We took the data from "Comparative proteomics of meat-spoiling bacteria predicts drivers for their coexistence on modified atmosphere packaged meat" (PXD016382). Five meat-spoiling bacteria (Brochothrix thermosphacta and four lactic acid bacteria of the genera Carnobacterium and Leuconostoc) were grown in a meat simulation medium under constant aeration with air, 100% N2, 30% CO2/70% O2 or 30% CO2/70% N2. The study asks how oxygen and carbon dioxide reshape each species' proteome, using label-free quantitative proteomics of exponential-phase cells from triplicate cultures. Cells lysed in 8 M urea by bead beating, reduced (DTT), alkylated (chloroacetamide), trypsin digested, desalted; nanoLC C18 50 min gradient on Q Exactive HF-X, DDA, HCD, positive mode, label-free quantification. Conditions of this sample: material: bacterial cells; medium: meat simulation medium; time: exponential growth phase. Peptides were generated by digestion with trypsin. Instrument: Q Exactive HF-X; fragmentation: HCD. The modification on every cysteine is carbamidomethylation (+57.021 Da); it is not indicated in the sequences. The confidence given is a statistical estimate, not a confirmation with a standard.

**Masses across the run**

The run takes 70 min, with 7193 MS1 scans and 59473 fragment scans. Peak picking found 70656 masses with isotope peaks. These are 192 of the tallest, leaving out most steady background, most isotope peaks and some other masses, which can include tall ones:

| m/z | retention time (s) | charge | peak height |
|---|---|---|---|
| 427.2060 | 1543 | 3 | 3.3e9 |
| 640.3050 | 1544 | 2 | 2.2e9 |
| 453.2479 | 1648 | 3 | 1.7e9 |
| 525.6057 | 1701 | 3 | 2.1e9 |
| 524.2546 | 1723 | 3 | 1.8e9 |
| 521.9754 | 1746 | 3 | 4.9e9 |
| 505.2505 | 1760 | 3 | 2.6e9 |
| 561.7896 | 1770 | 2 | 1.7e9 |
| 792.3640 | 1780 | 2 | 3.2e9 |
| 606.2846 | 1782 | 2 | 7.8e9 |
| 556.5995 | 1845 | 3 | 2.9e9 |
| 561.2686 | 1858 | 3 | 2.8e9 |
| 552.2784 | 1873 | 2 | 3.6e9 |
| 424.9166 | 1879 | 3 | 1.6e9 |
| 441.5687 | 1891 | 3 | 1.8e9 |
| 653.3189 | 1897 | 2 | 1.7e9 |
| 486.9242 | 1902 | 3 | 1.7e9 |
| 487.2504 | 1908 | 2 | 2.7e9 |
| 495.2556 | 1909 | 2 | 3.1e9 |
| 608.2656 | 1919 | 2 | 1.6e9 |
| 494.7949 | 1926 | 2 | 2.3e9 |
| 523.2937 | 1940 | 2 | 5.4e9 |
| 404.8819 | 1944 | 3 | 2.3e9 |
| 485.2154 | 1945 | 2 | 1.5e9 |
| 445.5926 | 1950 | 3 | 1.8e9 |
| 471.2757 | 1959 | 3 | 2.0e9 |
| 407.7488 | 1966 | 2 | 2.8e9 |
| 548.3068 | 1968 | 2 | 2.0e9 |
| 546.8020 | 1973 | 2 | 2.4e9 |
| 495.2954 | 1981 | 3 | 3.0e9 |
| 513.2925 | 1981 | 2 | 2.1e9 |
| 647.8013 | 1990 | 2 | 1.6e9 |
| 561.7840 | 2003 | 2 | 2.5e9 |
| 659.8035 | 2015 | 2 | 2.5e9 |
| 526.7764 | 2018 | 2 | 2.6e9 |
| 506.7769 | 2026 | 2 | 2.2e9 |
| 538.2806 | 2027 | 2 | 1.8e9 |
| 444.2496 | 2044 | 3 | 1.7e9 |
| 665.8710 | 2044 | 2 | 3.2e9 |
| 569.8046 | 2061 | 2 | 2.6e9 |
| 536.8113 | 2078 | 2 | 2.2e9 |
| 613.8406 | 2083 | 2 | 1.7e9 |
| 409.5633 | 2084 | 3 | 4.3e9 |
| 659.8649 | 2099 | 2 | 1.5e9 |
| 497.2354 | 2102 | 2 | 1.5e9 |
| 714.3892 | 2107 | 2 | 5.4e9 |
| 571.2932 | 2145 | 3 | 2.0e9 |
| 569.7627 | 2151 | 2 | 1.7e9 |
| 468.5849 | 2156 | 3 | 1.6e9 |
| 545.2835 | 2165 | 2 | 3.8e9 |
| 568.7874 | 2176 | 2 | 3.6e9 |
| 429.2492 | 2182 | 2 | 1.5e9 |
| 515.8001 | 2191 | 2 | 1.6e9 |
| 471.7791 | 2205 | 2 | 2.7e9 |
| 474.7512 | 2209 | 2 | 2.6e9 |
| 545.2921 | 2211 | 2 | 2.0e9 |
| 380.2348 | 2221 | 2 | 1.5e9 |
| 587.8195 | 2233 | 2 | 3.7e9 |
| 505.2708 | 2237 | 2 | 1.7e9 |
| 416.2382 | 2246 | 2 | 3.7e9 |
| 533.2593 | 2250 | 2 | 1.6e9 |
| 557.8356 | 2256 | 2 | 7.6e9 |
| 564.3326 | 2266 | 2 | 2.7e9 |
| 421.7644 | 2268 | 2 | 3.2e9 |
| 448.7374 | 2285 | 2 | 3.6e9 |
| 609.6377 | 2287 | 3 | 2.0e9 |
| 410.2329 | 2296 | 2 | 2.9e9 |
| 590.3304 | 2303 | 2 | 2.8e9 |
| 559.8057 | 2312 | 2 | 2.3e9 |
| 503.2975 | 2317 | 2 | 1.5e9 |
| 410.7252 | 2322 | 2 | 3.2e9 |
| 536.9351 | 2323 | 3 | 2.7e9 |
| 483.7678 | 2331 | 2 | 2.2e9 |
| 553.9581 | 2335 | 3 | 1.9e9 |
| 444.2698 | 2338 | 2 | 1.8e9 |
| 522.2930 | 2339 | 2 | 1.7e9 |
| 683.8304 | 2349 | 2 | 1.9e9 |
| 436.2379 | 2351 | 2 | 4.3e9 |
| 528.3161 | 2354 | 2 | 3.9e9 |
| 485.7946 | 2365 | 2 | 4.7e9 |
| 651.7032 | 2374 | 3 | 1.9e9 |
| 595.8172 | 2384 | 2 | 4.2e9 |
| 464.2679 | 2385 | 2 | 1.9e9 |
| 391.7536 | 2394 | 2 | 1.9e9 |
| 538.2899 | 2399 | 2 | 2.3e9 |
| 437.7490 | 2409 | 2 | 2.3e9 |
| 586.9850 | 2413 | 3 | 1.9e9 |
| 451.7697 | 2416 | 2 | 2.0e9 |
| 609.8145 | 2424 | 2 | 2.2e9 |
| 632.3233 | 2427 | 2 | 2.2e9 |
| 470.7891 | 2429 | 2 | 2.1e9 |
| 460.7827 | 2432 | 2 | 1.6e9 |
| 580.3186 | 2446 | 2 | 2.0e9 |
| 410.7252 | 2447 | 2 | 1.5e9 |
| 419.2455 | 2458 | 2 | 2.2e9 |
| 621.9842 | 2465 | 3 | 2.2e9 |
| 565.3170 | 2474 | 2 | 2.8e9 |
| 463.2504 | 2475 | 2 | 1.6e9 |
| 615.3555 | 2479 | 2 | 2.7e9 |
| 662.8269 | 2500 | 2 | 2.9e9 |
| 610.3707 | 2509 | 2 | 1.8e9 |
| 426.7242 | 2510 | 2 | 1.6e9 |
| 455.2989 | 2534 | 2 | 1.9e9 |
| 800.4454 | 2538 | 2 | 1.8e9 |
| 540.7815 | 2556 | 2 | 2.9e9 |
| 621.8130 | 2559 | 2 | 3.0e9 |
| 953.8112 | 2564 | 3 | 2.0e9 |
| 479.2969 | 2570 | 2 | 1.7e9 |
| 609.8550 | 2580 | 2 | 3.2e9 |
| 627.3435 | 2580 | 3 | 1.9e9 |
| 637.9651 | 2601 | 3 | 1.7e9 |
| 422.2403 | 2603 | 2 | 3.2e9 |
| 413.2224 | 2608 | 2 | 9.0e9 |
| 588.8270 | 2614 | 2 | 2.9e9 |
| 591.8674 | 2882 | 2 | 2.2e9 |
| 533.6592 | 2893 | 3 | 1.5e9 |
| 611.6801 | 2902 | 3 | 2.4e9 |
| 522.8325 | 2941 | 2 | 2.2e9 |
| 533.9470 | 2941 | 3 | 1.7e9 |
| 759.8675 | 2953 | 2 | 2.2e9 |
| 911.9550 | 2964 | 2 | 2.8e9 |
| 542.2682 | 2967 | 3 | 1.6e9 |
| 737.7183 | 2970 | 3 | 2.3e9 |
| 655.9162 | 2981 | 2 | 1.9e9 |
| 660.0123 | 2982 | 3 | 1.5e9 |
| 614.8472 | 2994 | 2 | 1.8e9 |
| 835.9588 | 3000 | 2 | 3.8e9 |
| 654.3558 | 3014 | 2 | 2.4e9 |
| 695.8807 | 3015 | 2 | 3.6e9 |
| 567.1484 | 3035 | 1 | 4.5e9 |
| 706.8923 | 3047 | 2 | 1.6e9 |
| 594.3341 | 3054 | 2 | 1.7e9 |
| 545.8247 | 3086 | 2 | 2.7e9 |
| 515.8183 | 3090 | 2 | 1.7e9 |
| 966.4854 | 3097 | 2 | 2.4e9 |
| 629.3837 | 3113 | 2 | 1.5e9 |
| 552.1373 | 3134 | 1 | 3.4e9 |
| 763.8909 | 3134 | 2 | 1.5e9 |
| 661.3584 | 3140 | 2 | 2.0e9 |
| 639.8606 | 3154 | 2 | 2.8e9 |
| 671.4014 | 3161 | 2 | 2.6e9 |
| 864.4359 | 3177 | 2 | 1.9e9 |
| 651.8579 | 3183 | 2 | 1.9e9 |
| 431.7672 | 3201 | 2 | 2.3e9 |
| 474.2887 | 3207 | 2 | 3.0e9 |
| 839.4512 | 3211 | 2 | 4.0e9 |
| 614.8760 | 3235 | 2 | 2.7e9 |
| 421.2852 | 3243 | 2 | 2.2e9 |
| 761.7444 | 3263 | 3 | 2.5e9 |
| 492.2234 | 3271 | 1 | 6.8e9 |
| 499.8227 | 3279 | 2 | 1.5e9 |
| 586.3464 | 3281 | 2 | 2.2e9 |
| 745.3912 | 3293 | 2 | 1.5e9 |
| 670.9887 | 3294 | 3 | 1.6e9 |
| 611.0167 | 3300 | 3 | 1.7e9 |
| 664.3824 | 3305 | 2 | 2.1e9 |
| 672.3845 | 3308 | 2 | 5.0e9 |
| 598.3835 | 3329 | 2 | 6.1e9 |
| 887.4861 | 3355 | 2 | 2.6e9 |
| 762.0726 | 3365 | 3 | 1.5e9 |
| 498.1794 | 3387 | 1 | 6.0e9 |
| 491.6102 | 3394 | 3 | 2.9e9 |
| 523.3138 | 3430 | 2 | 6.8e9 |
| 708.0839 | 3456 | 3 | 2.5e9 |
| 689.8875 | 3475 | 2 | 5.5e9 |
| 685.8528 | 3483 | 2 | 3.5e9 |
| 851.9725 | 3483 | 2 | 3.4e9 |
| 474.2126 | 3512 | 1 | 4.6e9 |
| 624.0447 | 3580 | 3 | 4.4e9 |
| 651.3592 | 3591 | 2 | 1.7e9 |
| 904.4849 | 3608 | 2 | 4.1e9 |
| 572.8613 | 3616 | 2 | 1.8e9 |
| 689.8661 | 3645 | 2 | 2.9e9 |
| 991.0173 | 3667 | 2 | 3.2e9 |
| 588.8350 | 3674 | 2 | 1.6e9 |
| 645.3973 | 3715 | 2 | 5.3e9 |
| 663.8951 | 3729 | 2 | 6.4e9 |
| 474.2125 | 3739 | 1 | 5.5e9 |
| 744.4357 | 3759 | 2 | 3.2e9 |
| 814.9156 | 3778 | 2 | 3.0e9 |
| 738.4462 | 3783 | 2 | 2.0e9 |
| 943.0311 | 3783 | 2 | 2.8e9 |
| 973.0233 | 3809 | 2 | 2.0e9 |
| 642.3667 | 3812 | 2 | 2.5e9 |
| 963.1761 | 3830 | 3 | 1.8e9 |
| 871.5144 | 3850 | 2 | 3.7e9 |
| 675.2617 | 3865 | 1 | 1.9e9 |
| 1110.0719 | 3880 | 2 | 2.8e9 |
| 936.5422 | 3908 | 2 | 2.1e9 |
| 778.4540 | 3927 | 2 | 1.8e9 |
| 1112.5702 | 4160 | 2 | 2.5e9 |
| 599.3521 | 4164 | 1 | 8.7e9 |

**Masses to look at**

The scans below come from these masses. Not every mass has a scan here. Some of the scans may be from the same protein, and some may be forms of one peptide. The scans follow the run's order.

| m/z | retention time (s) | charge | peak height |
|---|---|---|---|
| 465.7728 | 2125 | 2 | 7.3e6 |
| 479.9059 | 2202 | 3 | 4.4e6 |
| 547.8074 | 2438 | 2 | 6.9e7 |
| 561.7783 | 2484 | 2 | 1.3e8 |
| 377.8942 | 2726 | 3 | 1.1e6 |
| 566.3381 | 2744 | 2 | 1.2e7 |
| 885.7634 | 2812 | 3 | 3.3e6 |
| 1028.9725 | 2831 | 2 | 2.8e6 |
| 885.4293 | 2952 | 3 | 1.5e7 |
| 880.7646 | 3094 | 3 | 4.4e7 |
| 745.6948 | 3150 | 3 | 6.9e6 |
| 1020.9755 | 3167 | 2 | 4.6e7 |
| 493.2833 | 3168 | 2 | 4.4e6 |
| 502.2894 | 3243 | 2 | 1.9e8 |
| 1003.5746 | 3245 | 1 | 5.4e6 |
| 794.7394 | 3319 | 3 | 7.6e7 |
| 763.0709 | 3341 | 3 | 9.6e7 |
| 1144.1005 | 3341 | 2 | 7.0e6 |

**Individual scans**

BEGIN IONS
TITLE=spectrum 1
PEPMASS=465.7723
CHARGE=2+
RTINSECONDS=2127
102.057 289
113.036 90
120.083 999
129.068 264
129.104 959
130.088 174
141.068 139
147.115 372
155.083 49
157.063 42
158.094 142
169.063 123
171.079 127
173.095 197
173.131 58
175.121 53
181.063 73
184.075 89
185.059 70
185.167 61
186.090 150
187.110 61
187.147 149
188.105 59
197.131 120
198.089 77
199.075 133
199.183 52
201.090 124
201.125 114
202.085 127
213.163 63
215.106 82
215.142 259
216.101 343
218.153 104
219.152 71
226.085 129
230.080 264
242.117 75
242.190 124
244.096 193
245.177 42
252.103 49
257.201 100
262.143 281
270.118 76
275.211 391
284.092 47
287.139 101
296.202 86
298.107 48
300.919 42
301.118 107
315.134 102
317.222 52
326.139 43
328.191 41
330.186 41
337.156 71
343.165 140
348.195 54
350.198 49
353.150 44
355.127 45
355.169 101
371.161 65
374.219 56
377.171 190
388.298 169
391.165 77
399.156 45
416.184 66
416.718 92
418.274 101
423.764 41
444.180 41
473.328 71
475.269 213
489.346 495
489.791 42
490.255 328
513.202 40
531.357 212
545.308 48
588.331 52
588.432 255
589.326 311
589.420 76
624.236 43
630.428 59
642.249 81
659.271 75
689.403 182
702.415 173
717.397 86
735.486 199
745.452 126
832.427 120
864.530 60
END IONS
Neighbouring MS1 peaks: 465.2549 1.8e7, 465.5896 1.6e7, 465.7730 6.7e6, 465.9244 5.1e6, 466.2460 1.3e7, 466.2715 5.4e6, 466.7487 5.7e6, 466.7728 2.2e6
Matches:
  QGEEVLKK (highly likely)
Fragment ions:
102.057 → imm E
129.104 → y1-H2O
130.088 → y1-NH3
147.115 → y1
158.094 → a2
169.063 → b2-NH3
186.090 → b2
257.201 → y2-H2O
275.211 → y2
287.139 → a3
298.107 → b3-NH3
315.134 → b3
388.298 → y3
416.184 → a4
444.180 → b4
745.452 → y6
Likely interfering peptide: NDLVIDDK, charge 2, m/z 466.25; its peaks: b2 230.080, y2 262.143, b3 343.165, y3 377.171, y4 490.255, y5 589.326, y6 702.415

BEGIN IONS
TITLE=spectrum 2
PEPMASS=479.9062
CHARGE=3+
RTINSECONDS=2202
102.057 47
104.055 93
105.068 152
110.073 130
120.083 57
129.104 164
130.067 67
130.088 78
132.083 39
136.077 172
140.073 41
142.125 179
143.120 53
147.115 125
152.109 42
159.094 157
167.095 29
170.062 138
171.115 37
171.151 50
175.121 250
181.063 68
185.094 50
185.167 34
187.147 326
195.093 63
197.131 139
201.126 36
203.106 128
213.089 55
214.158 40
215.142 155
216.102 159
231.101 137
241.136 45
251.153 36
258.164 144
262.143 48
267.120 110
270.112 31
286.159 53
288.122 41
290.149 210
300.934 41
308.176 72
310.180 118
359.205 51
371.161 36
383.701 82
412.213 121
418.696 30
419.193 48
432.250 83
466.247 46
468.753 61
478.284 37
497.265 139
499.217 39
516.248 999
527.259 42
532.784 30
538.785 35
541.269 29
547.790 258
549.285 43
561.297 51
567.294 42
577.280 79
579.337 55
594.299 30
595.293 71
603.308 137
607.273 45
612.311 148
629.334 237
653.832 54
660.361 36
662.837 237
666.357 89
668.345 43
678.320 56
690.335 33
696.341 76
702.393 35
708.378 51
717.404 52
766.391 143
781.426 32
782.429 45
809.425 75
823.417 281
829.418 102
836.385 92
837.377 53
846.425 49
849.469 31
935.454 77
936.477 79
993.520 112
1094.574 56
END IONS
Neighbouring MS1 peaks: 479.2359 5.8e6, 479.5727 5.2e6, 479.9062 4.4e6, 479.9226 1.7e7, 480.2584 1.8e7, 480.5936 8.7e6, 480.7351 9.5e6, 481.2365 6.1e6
Matches:
  WEGAGSFNVRGEK selected as M+1 (highly likely)
Fragment ions:
102.057 → imm E
120.083 → imm F
129.104 → y1-H2O
130.067 → y2-NH3++
130.088 → y1-NH3
147.115 → y1
159.094 → imm W
167.095 → y3++
468.753 → y8++
497.265 → y9++
532.784 → y10++
561.297 → y11++
702.393 → y6
849.469 → y7
993.520 → y9

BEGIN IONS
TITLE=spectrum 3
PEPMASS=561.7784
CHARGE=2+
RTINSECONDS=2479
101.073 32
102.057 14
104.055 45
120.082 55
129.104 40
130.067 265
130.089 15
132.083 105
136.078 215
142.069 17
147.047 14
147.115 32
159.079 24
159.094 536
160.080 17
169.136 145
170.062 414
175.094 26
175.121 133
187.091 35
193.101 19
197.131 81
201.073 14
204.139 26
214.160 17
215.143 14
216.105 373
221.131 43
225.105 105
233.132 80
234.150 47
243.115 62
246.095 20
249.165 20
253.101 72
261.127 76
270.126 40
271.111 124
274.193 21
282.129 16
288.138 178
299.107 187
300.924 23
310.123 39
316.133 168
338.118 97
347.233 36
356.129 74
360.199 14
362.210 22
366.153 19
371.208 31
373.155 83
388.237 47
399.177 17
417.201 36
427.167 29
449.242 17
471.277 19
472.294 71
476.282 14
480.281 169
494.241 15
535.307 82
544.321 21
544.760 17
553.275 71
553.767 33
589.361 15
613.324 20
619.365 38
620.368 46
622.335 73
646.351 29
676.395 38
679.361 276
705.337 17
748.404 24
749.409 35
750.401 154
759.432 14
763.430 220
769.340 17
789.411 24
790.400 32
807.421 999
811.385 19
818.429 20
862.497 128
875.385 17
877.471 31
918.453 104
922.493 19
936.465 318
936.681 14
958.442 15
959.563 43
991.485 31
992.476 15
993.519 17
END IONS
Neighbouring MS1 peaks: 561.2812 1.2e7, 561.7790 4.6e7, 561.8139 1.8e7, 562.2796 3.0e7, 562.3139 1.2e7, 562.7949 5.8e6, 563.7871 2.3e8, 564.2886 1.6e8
Matches:
  WEGAGSFNVR (almost certain)
Fragment ions:
102.057 → imm E
120.082 → imm F
159.094 → imm W
175.121 → y1
274.193 → y2
288.138 → a2
316.133 → b2
371.208 → y3-NH3
373.155 → b3
388.237 → y3
535.307 → y4
622.335 → y5
679.361 → y6
750.401 → y7
789.411 → y8-H2O
790.400 → y8-NH3
807.421 → y8
918.453 → y9-H2O
936.465 → y9
Likely interfering peptide: YPVSSLEISK, charge 2, m/z 561.81; its peaks: y1 147.115, y2 234.150, b2 261.127, y3 347.233, b3 360.199, y5 589.361, y6 676.395, y7 763.430, y8 862.497

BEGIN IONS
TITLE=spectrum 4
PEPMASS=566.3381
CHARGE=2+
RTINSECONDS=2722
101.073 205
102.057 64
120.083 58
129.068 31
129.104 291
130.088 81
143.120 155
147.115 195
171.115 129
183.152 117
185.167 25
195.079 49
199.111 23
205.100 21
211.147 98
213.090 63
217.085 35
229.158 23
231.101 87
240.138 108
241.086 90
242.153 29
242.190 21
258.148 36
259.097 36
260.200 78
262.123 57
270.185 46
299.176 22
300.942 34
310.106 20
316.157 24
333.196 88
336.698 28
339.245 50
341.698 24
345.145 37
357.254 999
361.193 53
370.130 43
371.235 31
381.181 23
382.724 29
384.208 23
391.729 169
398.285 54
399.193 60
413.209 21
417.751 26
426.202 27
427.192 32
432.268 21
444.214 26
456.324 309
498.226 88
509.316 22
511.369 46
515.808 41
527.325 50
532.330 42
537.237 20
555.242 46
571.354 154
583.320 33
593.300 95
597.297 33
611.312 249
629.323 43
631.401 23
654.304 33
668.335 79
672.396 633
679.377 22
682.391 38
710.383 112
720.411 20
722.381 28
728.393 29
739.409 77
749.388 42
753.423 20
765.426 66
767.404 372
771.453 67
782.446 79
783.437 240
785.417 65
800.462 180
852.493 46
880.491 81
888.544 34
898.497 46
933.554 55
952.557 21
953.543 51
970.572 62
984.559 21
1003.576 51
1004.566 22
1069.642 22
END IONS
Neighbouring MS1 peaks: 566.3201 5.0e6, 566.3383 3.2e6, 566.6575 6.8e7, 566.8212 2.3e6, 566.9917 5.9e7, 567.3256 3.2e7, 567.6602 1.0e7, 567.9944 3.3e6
Matches: unknown

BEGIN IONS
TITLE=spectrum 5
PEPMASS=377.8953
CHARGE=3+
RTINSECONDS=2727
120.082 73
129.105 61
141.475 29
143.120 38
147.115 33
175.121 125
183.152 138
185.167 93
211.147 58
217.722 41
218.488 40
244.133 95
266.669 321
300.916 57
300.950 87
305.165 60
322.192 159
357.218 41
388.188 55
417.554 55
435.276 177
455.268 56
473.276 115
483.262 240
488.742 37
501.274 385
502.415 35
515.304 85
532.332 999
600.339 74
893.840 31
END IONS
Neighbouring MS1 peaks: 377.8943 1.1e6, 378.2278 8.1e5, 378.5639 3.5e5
Matches:
  KDGSIVPIFR (almost certain)
Fragment ions:
120.082 → imm F
175.121 → y1
183.152 → internal PI-CO
211.147 → internal PI
244.133 → b2
266.669 → y4++
305.165 → y2-NH3
322.192 → y2
357.218 → internal GSIV
388.188 → b4
435.276 → y3
473.276 → a5
483.262 → b5-H2O
501.274 → b5
515.304 → y4-NH3
532.332 → y4
600.339 → b6

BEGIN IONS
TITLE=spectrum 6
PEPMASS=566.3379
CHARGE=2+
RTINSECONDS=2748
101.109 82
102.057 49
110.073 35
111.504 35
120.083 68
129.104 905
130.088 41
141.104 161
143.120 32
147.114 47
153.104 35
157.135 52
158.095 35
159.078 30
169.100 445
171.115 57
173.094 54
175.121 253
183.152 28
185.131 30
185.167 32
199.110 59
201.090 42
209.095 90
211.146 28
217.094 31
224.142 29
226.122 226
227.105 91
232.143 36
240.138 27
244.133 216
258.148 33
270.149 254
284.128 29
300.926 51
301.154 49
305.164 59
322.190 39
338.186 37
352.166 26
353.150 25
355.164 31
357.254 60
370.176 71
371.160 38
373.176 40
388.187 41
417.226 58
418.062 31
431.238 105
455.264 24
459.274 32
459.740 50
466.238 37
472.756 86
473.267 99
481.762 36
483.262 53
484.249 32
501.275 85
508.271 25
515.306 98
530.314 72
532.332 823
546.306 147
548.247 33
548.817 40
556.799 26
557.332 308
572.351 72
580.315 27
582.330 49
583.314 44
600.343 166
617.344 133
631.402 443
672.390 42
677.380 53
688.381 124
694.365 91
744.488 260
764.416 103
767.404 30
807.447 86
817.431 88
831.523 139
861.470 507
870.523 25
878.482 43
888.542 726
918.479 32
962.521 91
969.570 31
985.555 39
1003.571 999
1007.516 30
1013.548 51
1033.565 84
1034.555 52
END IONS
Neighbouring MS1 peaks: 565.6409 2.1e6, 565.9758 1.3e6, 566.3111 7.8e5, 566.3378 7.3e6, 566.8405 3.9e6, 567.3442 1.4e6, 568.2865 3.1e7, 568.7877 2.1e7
Same neutral mass as scan 5, at another charge and at about the same time. Recurring here: that scan's b2, b4, b5, b6, y1, y2 and y4.
Matches:
  KDGSIVPIFR (almost certain)
Fragment ions:
101.109 → a1
120.083 → imm F
158.095 → y1-NH3
175.121 → y1
183.152 → internal PI-CO
211.146 → internal PI
226.122 → b2-H2O
227.105 → b2-NH3
240.138 → internal GSI-H2O
244.133 → b2
258.148 → internal GSI
284.128 → b3-NH3
301.154 → b3
305.164 → y2-NH3
322.190 → y2
370.176 → b4-H2O
371.160 → b4-NH3
373.176 → internal DGSI
388.187 → b4
483.262 → b5-H2O
484.249 → b5-NH3
501.275 → b5
515.306 → y4-NH3
532.332 → y4
557.332 → parent-H2O++
572.351 → a6
582.330 → b6-H2O
583.314 → b6-NH3
600.343 → b6
631.402 → y5
744.488 → y6
831.523 → y7
870.523 → y8-H2O
888.542 → y8
985.555 → y9-H2O
1003.571 → y9
Likely interfering peptide: VTHIENLAEAASNIGR, charge 3, m/z 565.64; its peaks: y2 232.143, b3 338.186, y4 459.274, y5 546.306, b5 580.315, y6 617.344, y7 688.381, b6 694.365, b7 807.447, y8 817.431, b8 878.482

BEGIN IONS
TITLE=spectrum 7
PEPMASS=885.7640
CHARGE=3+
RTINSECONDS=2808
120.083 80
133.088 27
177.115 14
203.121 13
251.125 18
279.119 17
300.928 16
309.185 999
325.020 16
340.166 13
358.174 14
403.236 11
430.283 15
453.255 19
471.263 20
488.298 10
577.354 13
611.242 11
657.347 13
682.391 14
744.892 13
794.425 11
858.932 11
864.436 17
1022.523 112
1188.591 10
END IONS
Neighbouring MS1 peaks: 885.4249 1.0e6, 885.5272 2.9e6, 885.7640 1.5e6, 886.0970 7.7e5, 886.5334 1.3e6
Matches:
  FMANM(+15.99)PTEEVFTAPDANRADGVVR selected as M+1 (highly likely)
Fragment ions:
120.083 → imm F
251.125 → a2
279.119 → b2
430.283 → y4
611.242 → b5
744.892 → y14++
794.425 → y15++
1022.523 → y19++
1188.591 → y22++

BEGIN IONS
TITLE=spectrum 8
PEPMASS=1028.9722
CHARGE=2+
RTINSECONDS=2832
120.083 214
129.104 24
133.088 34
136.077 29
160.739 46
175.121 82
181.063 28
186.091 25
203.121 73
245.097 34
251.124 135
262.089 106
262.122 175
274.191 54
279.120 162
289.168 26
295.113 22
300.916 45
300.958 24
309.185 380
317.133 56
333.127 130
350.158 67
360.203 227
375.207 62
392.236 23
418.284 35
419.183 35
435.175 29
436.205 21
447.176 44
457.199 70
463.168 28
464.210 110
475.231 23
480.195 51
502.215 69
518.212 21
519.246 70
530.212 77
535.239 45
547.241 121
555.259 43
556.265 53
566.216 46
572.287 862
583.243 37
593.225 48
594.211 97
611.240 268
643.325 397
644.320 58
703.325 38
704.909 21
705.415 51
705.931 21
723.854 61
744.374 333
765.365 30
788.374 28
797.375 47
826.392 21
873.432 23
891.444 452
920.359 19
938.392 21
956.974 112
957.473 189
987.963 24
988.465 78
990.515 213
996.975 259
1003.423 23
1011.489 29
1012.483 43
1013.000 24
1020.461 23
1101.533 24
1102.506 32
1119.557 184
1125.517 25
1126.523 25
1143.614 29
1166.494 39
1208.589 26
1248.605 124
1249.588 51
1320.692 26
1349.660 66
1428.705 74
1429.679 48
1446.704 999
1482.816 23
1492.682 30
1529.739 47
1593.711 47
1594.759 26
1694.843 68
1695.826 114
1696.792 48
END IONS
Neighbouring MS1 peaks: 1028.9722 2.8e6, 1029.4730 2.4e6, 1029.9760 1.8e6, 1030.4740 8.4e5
Matches:
  FMANM(+15.99)PTEEVFTAPDANR (almost certain)
Fragment ions:
120.083 → imm F
175.121 → y1
186.091 → internal AN
245.097 → internal M(+15.99)P
251.124 → a2
262.089 → internal NM(+15.99)
279.120 → b2
289.168 → y2
317.133 → internal MAN
333.127 → internal ANM(+15.99)
350.158 → b3
360.203 → y3
447.176 → b4-NH3
457.199 → internal PTEE
475.231 → y4
547.241 → b5-CH4SO
555.259 → y5-NH3
556.265 → internal PTEEV
572.287 → y5
583.243 → a5
593.225 → b5-H2O
594.211 → b5-NH3
611.240 → b5
643.325 → y6
723.854 → y13++
744.374 → y7
788.374 → y14-H2O++
797.375 → y14++
873.432 → y8-H2O
891.444 → y8
938.392 → b8
990.515 → y9
996.975 → parent-CH4SO++
1020.461 → parent-NH3++
1102.506 → b10-CH4SO
1119.557 → y10
1166.494 → b10
1248.605 → y11
1349.660 → y12
1428.705 → y13-H2O
1429.679 → y13-NH3
1446.704 → y13
1529.739 → y14-CH4SO

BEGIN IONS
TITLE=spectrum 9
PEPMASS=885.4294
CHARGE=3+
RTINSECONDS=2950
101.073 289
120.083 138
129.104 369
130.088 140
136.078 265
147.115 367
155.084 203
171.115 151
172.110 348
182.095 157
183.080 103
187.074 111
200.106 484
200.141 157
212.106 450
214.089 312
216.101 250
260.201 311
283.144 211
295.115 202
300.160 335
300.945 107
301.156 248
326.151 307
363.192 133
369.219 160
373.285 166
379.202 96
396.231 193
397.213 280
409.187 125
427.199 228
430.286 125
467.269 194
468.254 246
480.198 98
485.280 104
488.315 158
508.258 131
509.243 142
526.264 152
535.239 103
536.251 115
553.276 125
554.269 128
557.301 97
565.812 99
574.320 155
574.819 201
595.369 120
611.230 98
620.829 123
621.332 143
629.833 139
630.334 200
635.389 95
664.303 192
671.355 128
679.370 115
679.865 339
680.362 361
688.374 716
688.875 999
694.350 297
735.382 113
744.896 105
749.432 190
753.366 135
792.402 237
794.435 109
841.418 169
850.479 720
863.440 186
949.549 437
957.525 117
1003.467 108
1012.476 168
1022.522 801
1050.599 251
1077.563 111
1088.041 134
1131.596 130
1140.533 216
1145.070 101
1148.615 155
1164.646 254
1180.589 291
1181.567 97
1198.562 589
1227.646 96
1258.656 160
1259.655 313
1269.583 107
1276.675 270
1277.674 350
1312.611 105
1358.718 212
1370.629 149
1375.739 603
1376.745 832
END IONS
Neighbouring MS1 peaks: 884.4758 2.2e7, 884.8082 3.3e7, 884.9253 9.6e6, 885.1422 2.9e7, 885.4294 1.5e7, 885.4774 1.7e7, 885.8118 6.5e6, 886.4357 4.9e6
Against scan 8, the neutral mass is about 597.34 Da heavier. Shared peaks include that scan's b5. Shifted by that mass, divided by the ion's charge: that scan's y3 to 957.525 (y9 here), y13++ to 1022.522 (y19++ here).
Matches:
  FM(+15.99)ANMPTEEVFTAPDANRADGVVR (highly likely)
Fragment ions:
120.083 → imm F
295.115 → b2
300.160 → y6-NH3++
430.286 → y4
480.198 → b4
611.230 → b5
620.829 → y12++
621.332 → y12++ M+1
671.355 → y13++
744.896 → y14++
794.435 → y15++
957.525 → y9
1022.522 → y19++
1088.041 → y20++
1145.070 → y21++
1180.589 → y22++
Likely interfering peptide: QATIAKPTYSSQPNNTVTNFDILK, charge 3, m/z 884.47; its peaks: y1 147.115, b2 200.106, y2 260.201, b3 301.156, y3 373.285, b5 485.280, y4 488.315, y5 635.389, y6 749.432, y7 850.479, y8 949.549, y9 1050.599, b11 1148.615, y10 1164.646, b12 1276.675, y12 1375.739

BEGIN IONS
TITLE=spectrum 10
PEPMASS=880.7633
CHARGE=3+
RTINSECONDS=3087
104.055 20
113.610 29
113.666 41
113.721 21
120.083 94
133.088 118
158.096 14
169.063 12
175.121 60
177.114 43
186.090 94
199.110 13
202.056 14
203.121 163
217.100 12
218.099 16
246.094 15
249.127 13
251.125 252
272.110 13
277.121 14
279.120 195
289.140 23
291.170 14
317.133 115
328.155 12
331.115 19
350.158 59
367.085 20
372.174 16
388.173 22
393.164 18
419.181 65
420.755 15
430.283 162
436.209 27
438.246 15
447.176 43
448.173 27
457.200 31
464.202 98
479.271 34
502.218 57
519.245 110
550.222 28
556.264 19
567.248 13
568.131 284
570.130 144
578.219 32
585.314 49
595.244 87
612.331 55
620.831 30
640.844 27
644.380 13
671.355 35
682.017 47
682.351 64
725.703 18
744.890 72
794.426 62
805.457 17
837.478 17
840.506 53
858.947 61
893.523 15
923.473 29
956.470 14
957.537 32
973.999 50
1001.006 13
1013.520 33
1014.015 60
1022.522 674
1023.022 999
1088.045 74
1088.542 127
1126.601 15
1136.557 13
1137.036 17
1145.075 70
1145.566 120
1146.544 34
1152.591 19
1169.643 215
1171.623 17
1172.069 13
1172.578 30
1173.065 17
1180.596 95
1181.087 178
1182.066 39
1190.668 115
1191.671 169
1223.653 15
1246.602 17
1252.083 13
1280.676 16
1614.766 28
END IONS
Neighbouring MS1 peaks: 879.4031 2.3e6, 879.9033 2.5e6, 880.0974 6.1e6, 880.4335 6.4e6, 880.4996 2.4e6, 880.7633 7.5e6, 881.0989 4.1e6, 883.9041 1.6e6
Matches:
  FMANMPTEEVFTAPDANRADGVVR selected as M+2 (almost certain)
Fragment ions:
104.055 → imm M
120.083 → imm F
158.096 → y1-NH3
175.121 → y1
251.125 → a2
279.120 → b2
317.133 → internal MAN
328.155 → internal PTE
350.158 → b3
430.283 → y4
436.209 → a4
447.176 → b4-NH3
448.173 → internal MANM
457.200 → internal PTEE
464.202 → b4
479.271 → y9++
556.264 → internal PTEEV
567.248 → a5
578.219 → b5-NH3
585.314 → y11++
595.244 → b5
620.831 → y12++
671.355 → y13++
744.890 → y14++
794.426 → y15++
858.947 → y16++
923.473 → y17++
957.537 → y9
973.999 → y18++
1013.520 → y19-H2O++
1014.015 → y19-NH3++
1022.522 → y19++
1023.022 → y19++ M+1
1088.045 → y20++
1088.542 → y20++ M+1
1136.557 → y21-NH3++
1152.591 → y11-NH3
1172.069 → y22-NH3++
1172.578 → y22-NH3++ M+1

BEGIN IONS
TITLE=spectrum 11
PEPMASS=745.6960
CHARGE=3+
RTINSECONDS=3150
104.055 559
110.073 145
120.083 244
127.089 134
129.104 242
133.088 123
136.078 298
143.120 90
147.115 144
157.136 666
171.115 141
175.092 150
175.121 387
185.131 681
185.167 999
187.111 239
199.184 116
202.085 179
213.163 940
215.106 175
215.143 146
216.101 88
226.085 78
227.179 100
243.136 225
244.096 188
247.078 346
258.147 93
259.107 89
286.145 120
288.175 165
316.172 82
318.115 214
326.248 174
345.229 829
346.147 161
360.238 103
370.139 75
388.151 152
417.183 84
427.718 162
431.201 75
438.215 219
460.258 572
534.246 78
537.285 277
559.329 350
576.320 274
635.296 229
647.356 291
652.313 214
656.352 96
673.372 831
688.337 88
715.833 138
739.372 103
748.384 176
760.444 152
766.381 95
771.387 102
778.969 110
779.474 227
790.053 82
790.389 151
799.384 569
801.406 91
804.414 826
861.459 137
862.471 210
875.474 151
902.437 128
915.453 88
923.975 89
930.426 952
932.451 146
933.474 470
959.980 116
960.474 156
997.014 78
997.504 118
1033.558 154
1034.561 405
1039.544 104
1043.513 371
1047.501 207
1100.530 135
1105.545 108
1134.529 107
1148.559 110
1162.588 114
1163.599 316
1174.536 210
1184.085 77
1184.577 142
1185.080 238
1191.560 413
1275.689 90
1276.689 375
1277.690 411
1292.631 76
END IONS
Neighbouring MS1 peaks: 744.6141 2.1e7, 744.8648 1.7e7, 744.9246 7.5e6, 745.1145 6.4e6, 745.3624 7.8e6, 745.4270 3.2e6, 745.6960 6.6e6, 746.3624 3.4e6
Matches:
  SNVHVDFMIGSNEMNVDGIR selected as M+1 (almost certain)
Fragment ions:
104.055 → imm M
110.073 → imm H
120.083 → imm F
175.121 → y1
202.085 → b2
258.147 → internal IGS
259.107 → internal GSN
286.145 → internal DGI
345.229 → y3
388.151 → internal GSNE
438.215 → b4
460.258 → y4
537.285 → b5
559.329 → y5
652.313 → b6
673.372 → y6
715.833 → b13++
771.387 → a7
799.384 → b7
804.414 → y7
902.437 → a8
915.453 → y8-H2O
930.426 → b8
1043.513 → b9
1047.501 → y9
1100.530 → b10
1134.529 → y10
1174.536 → y11-NH3
1191.560 → y11

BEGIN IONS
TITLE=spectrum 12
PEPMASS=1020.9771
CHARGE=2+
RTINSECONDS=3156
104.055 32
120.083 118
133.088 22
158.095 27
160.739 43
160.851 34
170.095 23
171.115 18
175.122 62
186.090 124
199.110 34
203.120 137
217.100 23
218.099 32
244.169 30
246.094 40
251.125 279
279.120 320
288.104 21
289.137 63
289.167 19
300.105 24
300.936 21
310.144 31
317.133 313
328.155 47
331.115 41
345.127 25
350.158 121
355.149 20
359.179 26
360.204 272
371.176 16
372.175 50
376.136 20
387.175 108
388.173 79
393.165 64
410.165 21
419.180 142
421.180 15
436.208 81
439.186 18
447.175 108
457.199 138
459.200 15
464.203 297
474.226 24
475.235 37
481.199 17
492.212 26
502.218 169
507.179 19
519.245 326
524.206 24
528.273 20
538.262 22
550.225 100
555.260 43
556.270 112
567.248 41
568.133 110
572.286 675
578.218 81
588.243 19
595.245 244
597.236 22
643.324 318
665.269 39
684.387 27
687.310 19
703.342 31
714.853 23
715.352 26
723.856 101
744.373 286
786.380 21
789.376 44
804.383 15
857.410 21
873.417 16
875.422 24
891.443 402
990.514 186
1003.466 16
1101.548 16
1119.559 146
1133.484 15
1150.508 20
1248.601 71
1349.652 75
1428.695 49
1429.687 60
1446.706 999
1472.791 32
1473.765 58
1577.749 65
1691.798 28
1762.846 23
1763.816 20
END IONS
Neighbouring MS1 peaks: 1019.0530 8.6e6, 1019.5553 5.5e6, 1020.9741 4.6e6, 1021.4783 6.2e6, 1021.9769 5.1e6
Compared with scan 8, this peptide measures about 15.99 Da lighter. Shared peaks include scan 8's y7, y8, y9, y10, y11, y12, y13 and y13++. Moved by the same mass, divided by the ion's charge: that scan's b5 to 595.245, b10 to 1150.508, y14++ to 789.376.
Matches:
  FMANMPTEEVFTAPDANR (almost certain)
Fragment ions:
104.055 → imm M
120.083 → imm F
158.095 → y1-NH3
171.115 → internal PT-CO
175.122 → y1
186.090 → internal AN
199.110 → internal PT
218.099 → internal NM-CO
246.094 → internal NM
251.125 → a2
279.120 → b2
289.167 → y2
310.144 → internal PTE-H2O
317.133 → internal MAN
328.155 → internal PTE
350.158 → b3
360.204 → y3
436.208 → a4
447.175 → b4-NH3
457.199 → internal PTEE
459.200 → internal MPTE
464.203 → b4
475.235 → y4
555.260 → y5-NH3
556.270 → internal PTEEV
567.248 → a5
572.286 → y5
578.218 → b5-NH3
595.245 → b5
643.324 → y6
703.342 → internal PTEEVF
714.853 → y13-H2O++
715.352 → y13-H2O++ M+1
723.856 → y13++
744.373 → y7
789.376 → y14++
891.443 → y8
990.514 → y9
1101.548 → y10-H2O
1119.559 → y10
1133.484 → b10-NH3
1150.508 → b10
1248.601 → y11
1349.652 → y12
1428.695 → y13-H2O
1429.687 → y13-NH3
1446.706 → y13
1577.749 → y14
1691.798 → y15

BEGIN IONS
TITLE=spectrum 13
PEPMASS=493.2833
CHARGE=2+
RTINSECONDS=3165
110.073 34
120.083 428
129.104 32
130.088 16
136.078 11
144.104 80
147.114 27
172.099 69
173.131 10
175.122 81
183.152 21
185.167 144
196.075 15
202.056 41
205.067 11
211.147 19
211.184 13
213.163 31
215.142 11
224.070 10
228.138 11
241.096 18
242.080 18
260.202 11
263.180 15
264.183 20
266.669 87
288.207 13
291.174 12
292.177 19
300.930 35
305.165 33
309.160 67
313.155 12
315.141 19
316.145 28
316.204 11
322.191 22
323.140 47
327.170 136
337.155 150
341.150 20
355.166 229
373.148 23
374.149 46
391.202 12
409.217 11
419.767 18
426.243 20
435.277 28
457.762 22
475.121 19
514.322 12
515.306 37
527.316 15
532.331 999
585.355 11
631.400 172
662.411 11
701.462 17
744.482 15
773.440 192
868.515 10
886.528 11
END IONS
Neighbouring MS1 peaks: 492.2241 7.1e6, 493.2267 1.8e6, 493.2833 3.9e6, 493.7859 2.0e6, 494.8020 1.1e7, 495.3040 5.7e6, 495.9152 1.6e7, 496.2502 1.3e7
Compared with scan 6, the neutral mass is about 146.11 Da lighter. Shared peaks include scan 6's y1, y2, y4, y5 and y6. Shifted by that mass: scan 6's b4 to 242.080 (b3 here), b5 to 355.166 (b4 here).
Matches:
  D(-18.01)GSIVPIFR (about even)
  DGS(-18.01)IVPIFR (about even)
Positional isomers that this scan does not fully resolve.
Fragment ions under the best match:
120.083 → imm F
175.122 → y1
183.152 → internal PI-CO
185.167 → internal IV-CO
211.147 → internal PI
213.163 → internal IV
224.070 → b3-H2O
242.080 → b3
266.669 → y4++
305.165 → y2-NH3
316.204 → y5++
322.191 → y2
327.170 → a4
337.155 → b4-H2O
355.166 → b4
435.277 → y3
514.322 → y4-H2O
515.306 → y4-NH3
532.331 → y4
631.400 → y5
744.482 → y6

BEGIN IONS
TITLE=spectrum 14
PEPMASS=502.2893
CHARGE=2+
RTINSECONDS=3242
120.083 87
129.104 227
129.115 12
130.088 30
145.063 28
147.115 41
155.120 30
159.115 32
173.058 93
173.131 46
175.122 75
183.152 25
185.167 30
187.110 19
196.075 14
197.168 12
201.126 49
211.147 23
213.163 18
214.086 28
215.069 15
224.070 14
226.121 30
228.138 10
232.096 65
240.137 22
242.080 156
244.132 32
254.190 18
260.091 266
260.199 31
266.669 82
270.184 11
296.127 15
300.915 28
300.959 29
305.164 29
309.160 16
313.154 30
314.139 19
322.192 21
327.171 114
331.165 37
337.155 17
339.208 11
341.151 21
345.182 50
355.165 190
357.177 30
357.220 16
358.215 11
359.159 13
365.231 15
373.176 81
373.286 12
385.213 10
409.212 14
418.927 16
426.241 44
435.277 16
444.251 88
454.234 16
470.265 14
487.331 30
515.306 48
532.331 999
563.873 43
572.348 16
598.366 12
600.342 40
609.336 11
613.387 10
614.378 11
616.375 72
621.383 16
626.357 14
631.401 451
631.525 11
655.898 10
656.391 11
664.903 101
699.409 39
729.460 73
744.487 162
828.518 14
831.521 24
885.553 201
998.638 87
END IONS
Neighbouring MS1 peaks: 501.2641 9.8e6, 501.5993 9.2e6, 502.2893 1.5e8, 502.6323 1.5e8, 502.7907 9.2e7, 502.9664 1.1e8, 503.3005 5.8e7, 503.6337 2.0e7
Against scan 6, this peptide measures about 128.10 Da lighter. Shared peaks include that scan's y1, y2, y4, y5, y6 and y7. Moved by the same mass: scan 6's b3 to 173.058 (b2 here), b4 to 260.091 (b3 here), b5 to 373.176 (b4 here).
Matches:
  DGSIVPIFR (almost certain)
Fragment ions:
120.083 → imm F
129.115 → imm R
145.063 → a2
173.058 → b2
173.131 → internal SI-CO
175.122 → y1
183.152 → internal PI-CO
185.167 → internal IV-CO
201.126 → internal SI
211.147 → internal PI
213.163 → internal IV
232.096 → a3
242.080 → b3-H2O
260.091 → b3
266.669 → y4++
305.164 → y2-NH3
322.192 → y2
345.182 → a4
355.165 → b4-H2O
357.220 → internal GSIV
358.215 → internal PIF
373.176 → b4
435.277 → y3
454.234 → b5-H2O
515.306 → y4-NH3
532.331 → y4
614.378 → y5-NH3
631.401 → y5
744.487 → y6
831.521 → y7

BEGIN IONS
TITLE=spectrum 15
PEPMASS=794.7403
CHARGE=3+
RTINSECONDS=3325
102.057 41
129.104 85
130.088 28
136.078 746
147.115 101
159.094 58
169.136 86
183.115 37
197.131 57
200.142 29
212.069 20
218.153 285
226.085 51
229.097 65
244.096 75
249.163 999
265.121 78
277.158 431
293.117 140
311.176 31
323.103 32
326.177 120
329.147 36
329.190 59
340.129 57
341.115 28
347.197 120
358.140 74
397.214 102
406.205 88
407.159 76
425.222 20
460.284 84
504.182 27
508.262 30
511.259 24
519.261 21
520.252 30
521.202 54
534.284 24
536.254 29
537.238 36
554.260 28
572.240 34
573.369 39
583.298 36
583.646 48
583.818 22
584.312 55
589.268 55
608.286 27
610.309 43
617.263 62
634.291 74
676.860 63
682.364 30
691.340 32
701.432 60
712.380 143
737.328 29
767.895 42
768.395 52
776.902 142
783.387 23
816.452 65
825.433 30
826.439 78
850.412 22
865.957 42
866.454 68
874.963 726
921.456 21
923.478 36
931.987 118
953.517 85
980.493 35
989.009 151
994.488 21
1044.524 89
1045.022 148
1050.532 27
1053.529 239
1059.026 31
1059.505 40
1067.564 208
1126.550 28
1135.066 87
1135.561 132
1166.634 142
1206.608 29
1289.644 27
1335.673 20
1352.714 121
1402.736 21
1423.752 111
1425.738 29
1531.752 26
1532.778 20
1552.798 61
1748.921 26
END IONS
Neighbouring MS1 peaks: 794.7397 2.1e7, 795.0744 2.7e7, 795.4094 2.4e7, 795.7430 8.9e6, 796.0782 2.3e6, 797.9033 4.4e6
Matches:
  IYENNPVEAWVNHDQLLEAK (almost certain)
Fragment ions:
102.057 → imm E
129.104 → y1-H2O
130.088 → y1-NH3
136.078 → imm Y
147.115 → y1
159.094 → imm W
169.136 → internal PV-CO
197.131 → internal PV
200.142 → y2-H2O
218.153 → y2
226.085 → internal EN-H2O
229.097 → internal NN
244.096 → internal EN
249.163 → a2
265.121 → internal YE-CO
277.158 → b2
293.117 → internal YE
311.176 → internal NPV
326.177 → internal PVE
329.190 → y3-H2O
340.129 → internal ENN-H2O
347.197 → y3
358.140 → internal ENN
397.214 → internal PVEA
406.205 → b3
407.159 → internal YEN
425.222 → internal NNPV
460.284 → y4
520.252 → b4
534.284 → y9++
573.369 → y5
583.298 → internal PVEAW
583.818 → y10++
617.263 → b5-NH3
634.291 → b5
676.860 → y11++
682.364 → internal PVEAWV
701.432 → y6
712.380 → y12++
767.895 → y13-H2O++
768.395 → y13-NH3++
776.902 → y13++
816.452 → y7
826.439 → y14++
865.957 → y15-H2O++
866.454 → y15-NH3++
874.963 → y15++
923.478 → y16-NH3++
931.987 → y16++
953.517 → y8
980.493 → y17-NH3++
989.009 → y17++
1044.524 → y18-H2O++
1045.022 → y18-NH3++
1050.532 → y9-NH3
1053.529 → y18++
1067.564 → y9
1126.550 → y19-NH3++
1135.066 → y19++
1135.561 → y19++ M+1
1166.634 → y10
1352.714 → y11
1423.752 → y12
1552.798 → y13
1748.921 → y15

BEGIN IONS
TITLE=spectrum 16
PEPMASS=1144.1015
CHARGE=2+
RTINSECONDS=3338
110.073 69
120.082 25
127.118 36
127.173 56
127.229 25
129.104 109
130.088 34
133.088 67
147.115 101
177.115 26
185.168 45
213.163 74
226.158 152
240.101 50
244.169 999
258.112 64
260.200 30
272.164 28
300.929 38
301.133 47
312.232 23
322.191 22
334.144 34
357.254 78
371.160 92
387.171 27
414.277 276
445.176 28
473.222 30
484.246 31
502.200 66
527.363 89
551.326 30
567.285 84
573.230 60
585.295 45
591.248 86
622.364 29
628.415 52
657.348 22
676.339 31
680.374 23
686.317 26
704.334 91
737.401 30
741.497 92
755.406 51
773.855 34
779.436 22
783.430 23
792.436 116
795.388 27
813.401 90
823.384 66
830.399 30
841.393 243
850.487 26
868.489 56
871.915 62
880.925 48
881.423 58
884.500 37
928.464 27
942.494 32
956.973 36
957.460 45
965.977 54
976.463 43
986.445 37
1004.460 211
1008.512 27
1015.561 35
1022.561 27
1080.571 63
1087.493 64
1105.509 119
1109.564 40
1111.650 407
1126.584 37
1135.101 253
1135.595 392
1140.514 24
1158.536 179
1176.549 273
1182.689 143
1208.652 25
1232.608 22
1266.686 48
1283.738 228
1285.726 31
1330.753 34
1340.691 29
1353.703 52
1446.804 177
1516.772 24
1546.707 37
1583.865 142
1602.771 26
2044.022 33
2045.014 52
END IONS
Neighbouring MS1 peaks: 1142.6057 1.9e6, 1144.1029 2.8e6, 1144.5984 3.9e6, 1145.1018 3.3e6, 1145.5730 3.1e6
Matches:
  EQFDALHYTAPGTDLTIGLPK (almost certain)
Fragment ions:
110.073 → imm H
120.082 → imm F
129.104 → y1-H2O
130.088 → y1-NH3
147.115 → y1
226.158 → y2-H2O
240.101 → b2-H2O
244.169 → y2
258.112 → b2
272.164 → internal TIG
301.133 → internal HY
322.191 → internal ALH
334.144 → internal FDA
357.254 → y3
371.160 → internal PGTD
387.171 → b3-H2O
414.277 → y4
473.222 → internal HYTA
484.246 → internal PGTDL
502.200 → b4-H2O
527.363 → y5
585.295 → internal PGTDLT
591.248 → b5
628.415 → y6
676.339 → a6
704.334 → b6
741.497 → y7
773.855 → b14++
783.430 → y15-H2O++
792.436 → y15++
813.401 → a7
823.384 → b7-H2O
830.399 → b15++
841.393 → b7
871.915 → b16-H2O++
880.925 → b16++
881.423 → b16++ M+1
884.500 → y17++
928.464 → b17-H2O++
956.973 → b18-H2O++
957.460 → b18-NH3++
965.977 → b18++
976.463 → a8
986.445 → b8-H2O
1004.460 → b8
1087.493 → b9-H2O
1105.509 → b9
1111.650 → y11
1135.101 → parent-H2O++
1135.595 → parent-NH3++
1158.536 → b10-H2O
1176.549 → b10
1182.689 → y12
1283.738 → y13
1446.804 → y14
1546.707 → b14
1583.865 → y15
2044.022 → b19
2045.014 → b19 M+1

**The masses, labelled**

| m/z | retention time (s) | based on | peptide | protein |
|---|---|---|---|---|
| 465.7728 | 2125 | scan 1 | QGEEVLKK | Aminopeptidase (A0A2R7ZYV4) |
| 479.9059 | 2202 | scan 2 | WEGAGSFNVRGEK selected as M+1 | Aminopeptidase (A0A2R7ZYV4) |
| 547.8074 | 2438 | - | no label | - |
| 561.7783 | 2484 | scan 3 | WEGAGSFNVR | Aminopeptidase (A0A2R7ZYV4) |
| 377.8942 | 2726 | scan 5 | KDGSIVPIFR | Aminopeptidase (A0A2R7ZYV4) |
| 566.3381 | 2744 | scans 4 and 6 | KDGSIVPIFR | Aminopeptidase (A0A2R7ZYV4) |
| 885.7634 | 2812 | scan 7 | FMANM(+15.99)PTEEVFTAPDANRADGVVR selected as M+1 | Aminopeptidase (A0A2R7ZYV4) |
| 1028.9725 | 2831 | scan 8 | FMANM(+15.99)PTEEVFTAPDANR | Aminopeptidase (A0A2R7ZYV4) |
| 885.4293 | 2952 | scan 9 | FM(+15.99)ANMPTEEVFTAPDANRADGVVR | Aminopeptidase (A0A2R7ZYV4) |
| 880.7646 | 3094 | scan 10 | FMANMPTEEVFTAPDANRADGVVR selected as M+2 | Aminopeptidase (A0A2R7ZYV4) |
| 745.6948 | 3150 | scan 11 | SNVHVDFMIGSNEMNVDGIR selected as M+1 | Aminopeptidase (A0A2R7ZYV4) |
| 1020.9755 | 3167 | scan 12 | FMANMPTEEVFTAPDANR | Aminopeptidase (A0A2R7ZYV4) |
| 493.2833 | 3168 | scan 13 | D(-18.01)GSIVPIFR (site uncertain) | Aminopeptidase (A0A2R7ZYV4) |
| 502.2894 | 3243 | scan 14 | DGSIVPIFR | Aminopeptidase (A0A2R7ZYV4) |
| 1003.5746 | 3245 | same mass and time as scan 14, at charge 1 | DGSIVPIFR | Aminopeptidase (A0A2R7ZYV4) |
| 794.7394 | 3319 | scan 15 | IYENNPVEAWVNHDQLLEAK | Aminopeptidase (A0A2R7ZYV4) |
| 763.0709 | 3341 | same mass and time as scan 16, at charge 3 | EQFDALHYTAPGTDLTIGLPK | Aminopeptidase (A0A2R7ZYV4) |
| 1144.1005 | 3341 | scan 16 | EQFDALHYTAPGTDLTIGLPK | Aminopeptidase (A0A2R7ZYV4) |

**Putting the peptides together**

- Scans 1, 2, 3, 5, 6, 7, 8, 9, 10, 11, 12, 13, 14, 15 and 16: 10 peptides of Aminopeptidase (CKN69_01890, A0A2R7ZYV4). These scans cover residues 182-201, 208-228, 232-268, 299-306 and 378-407 of its 412 residues.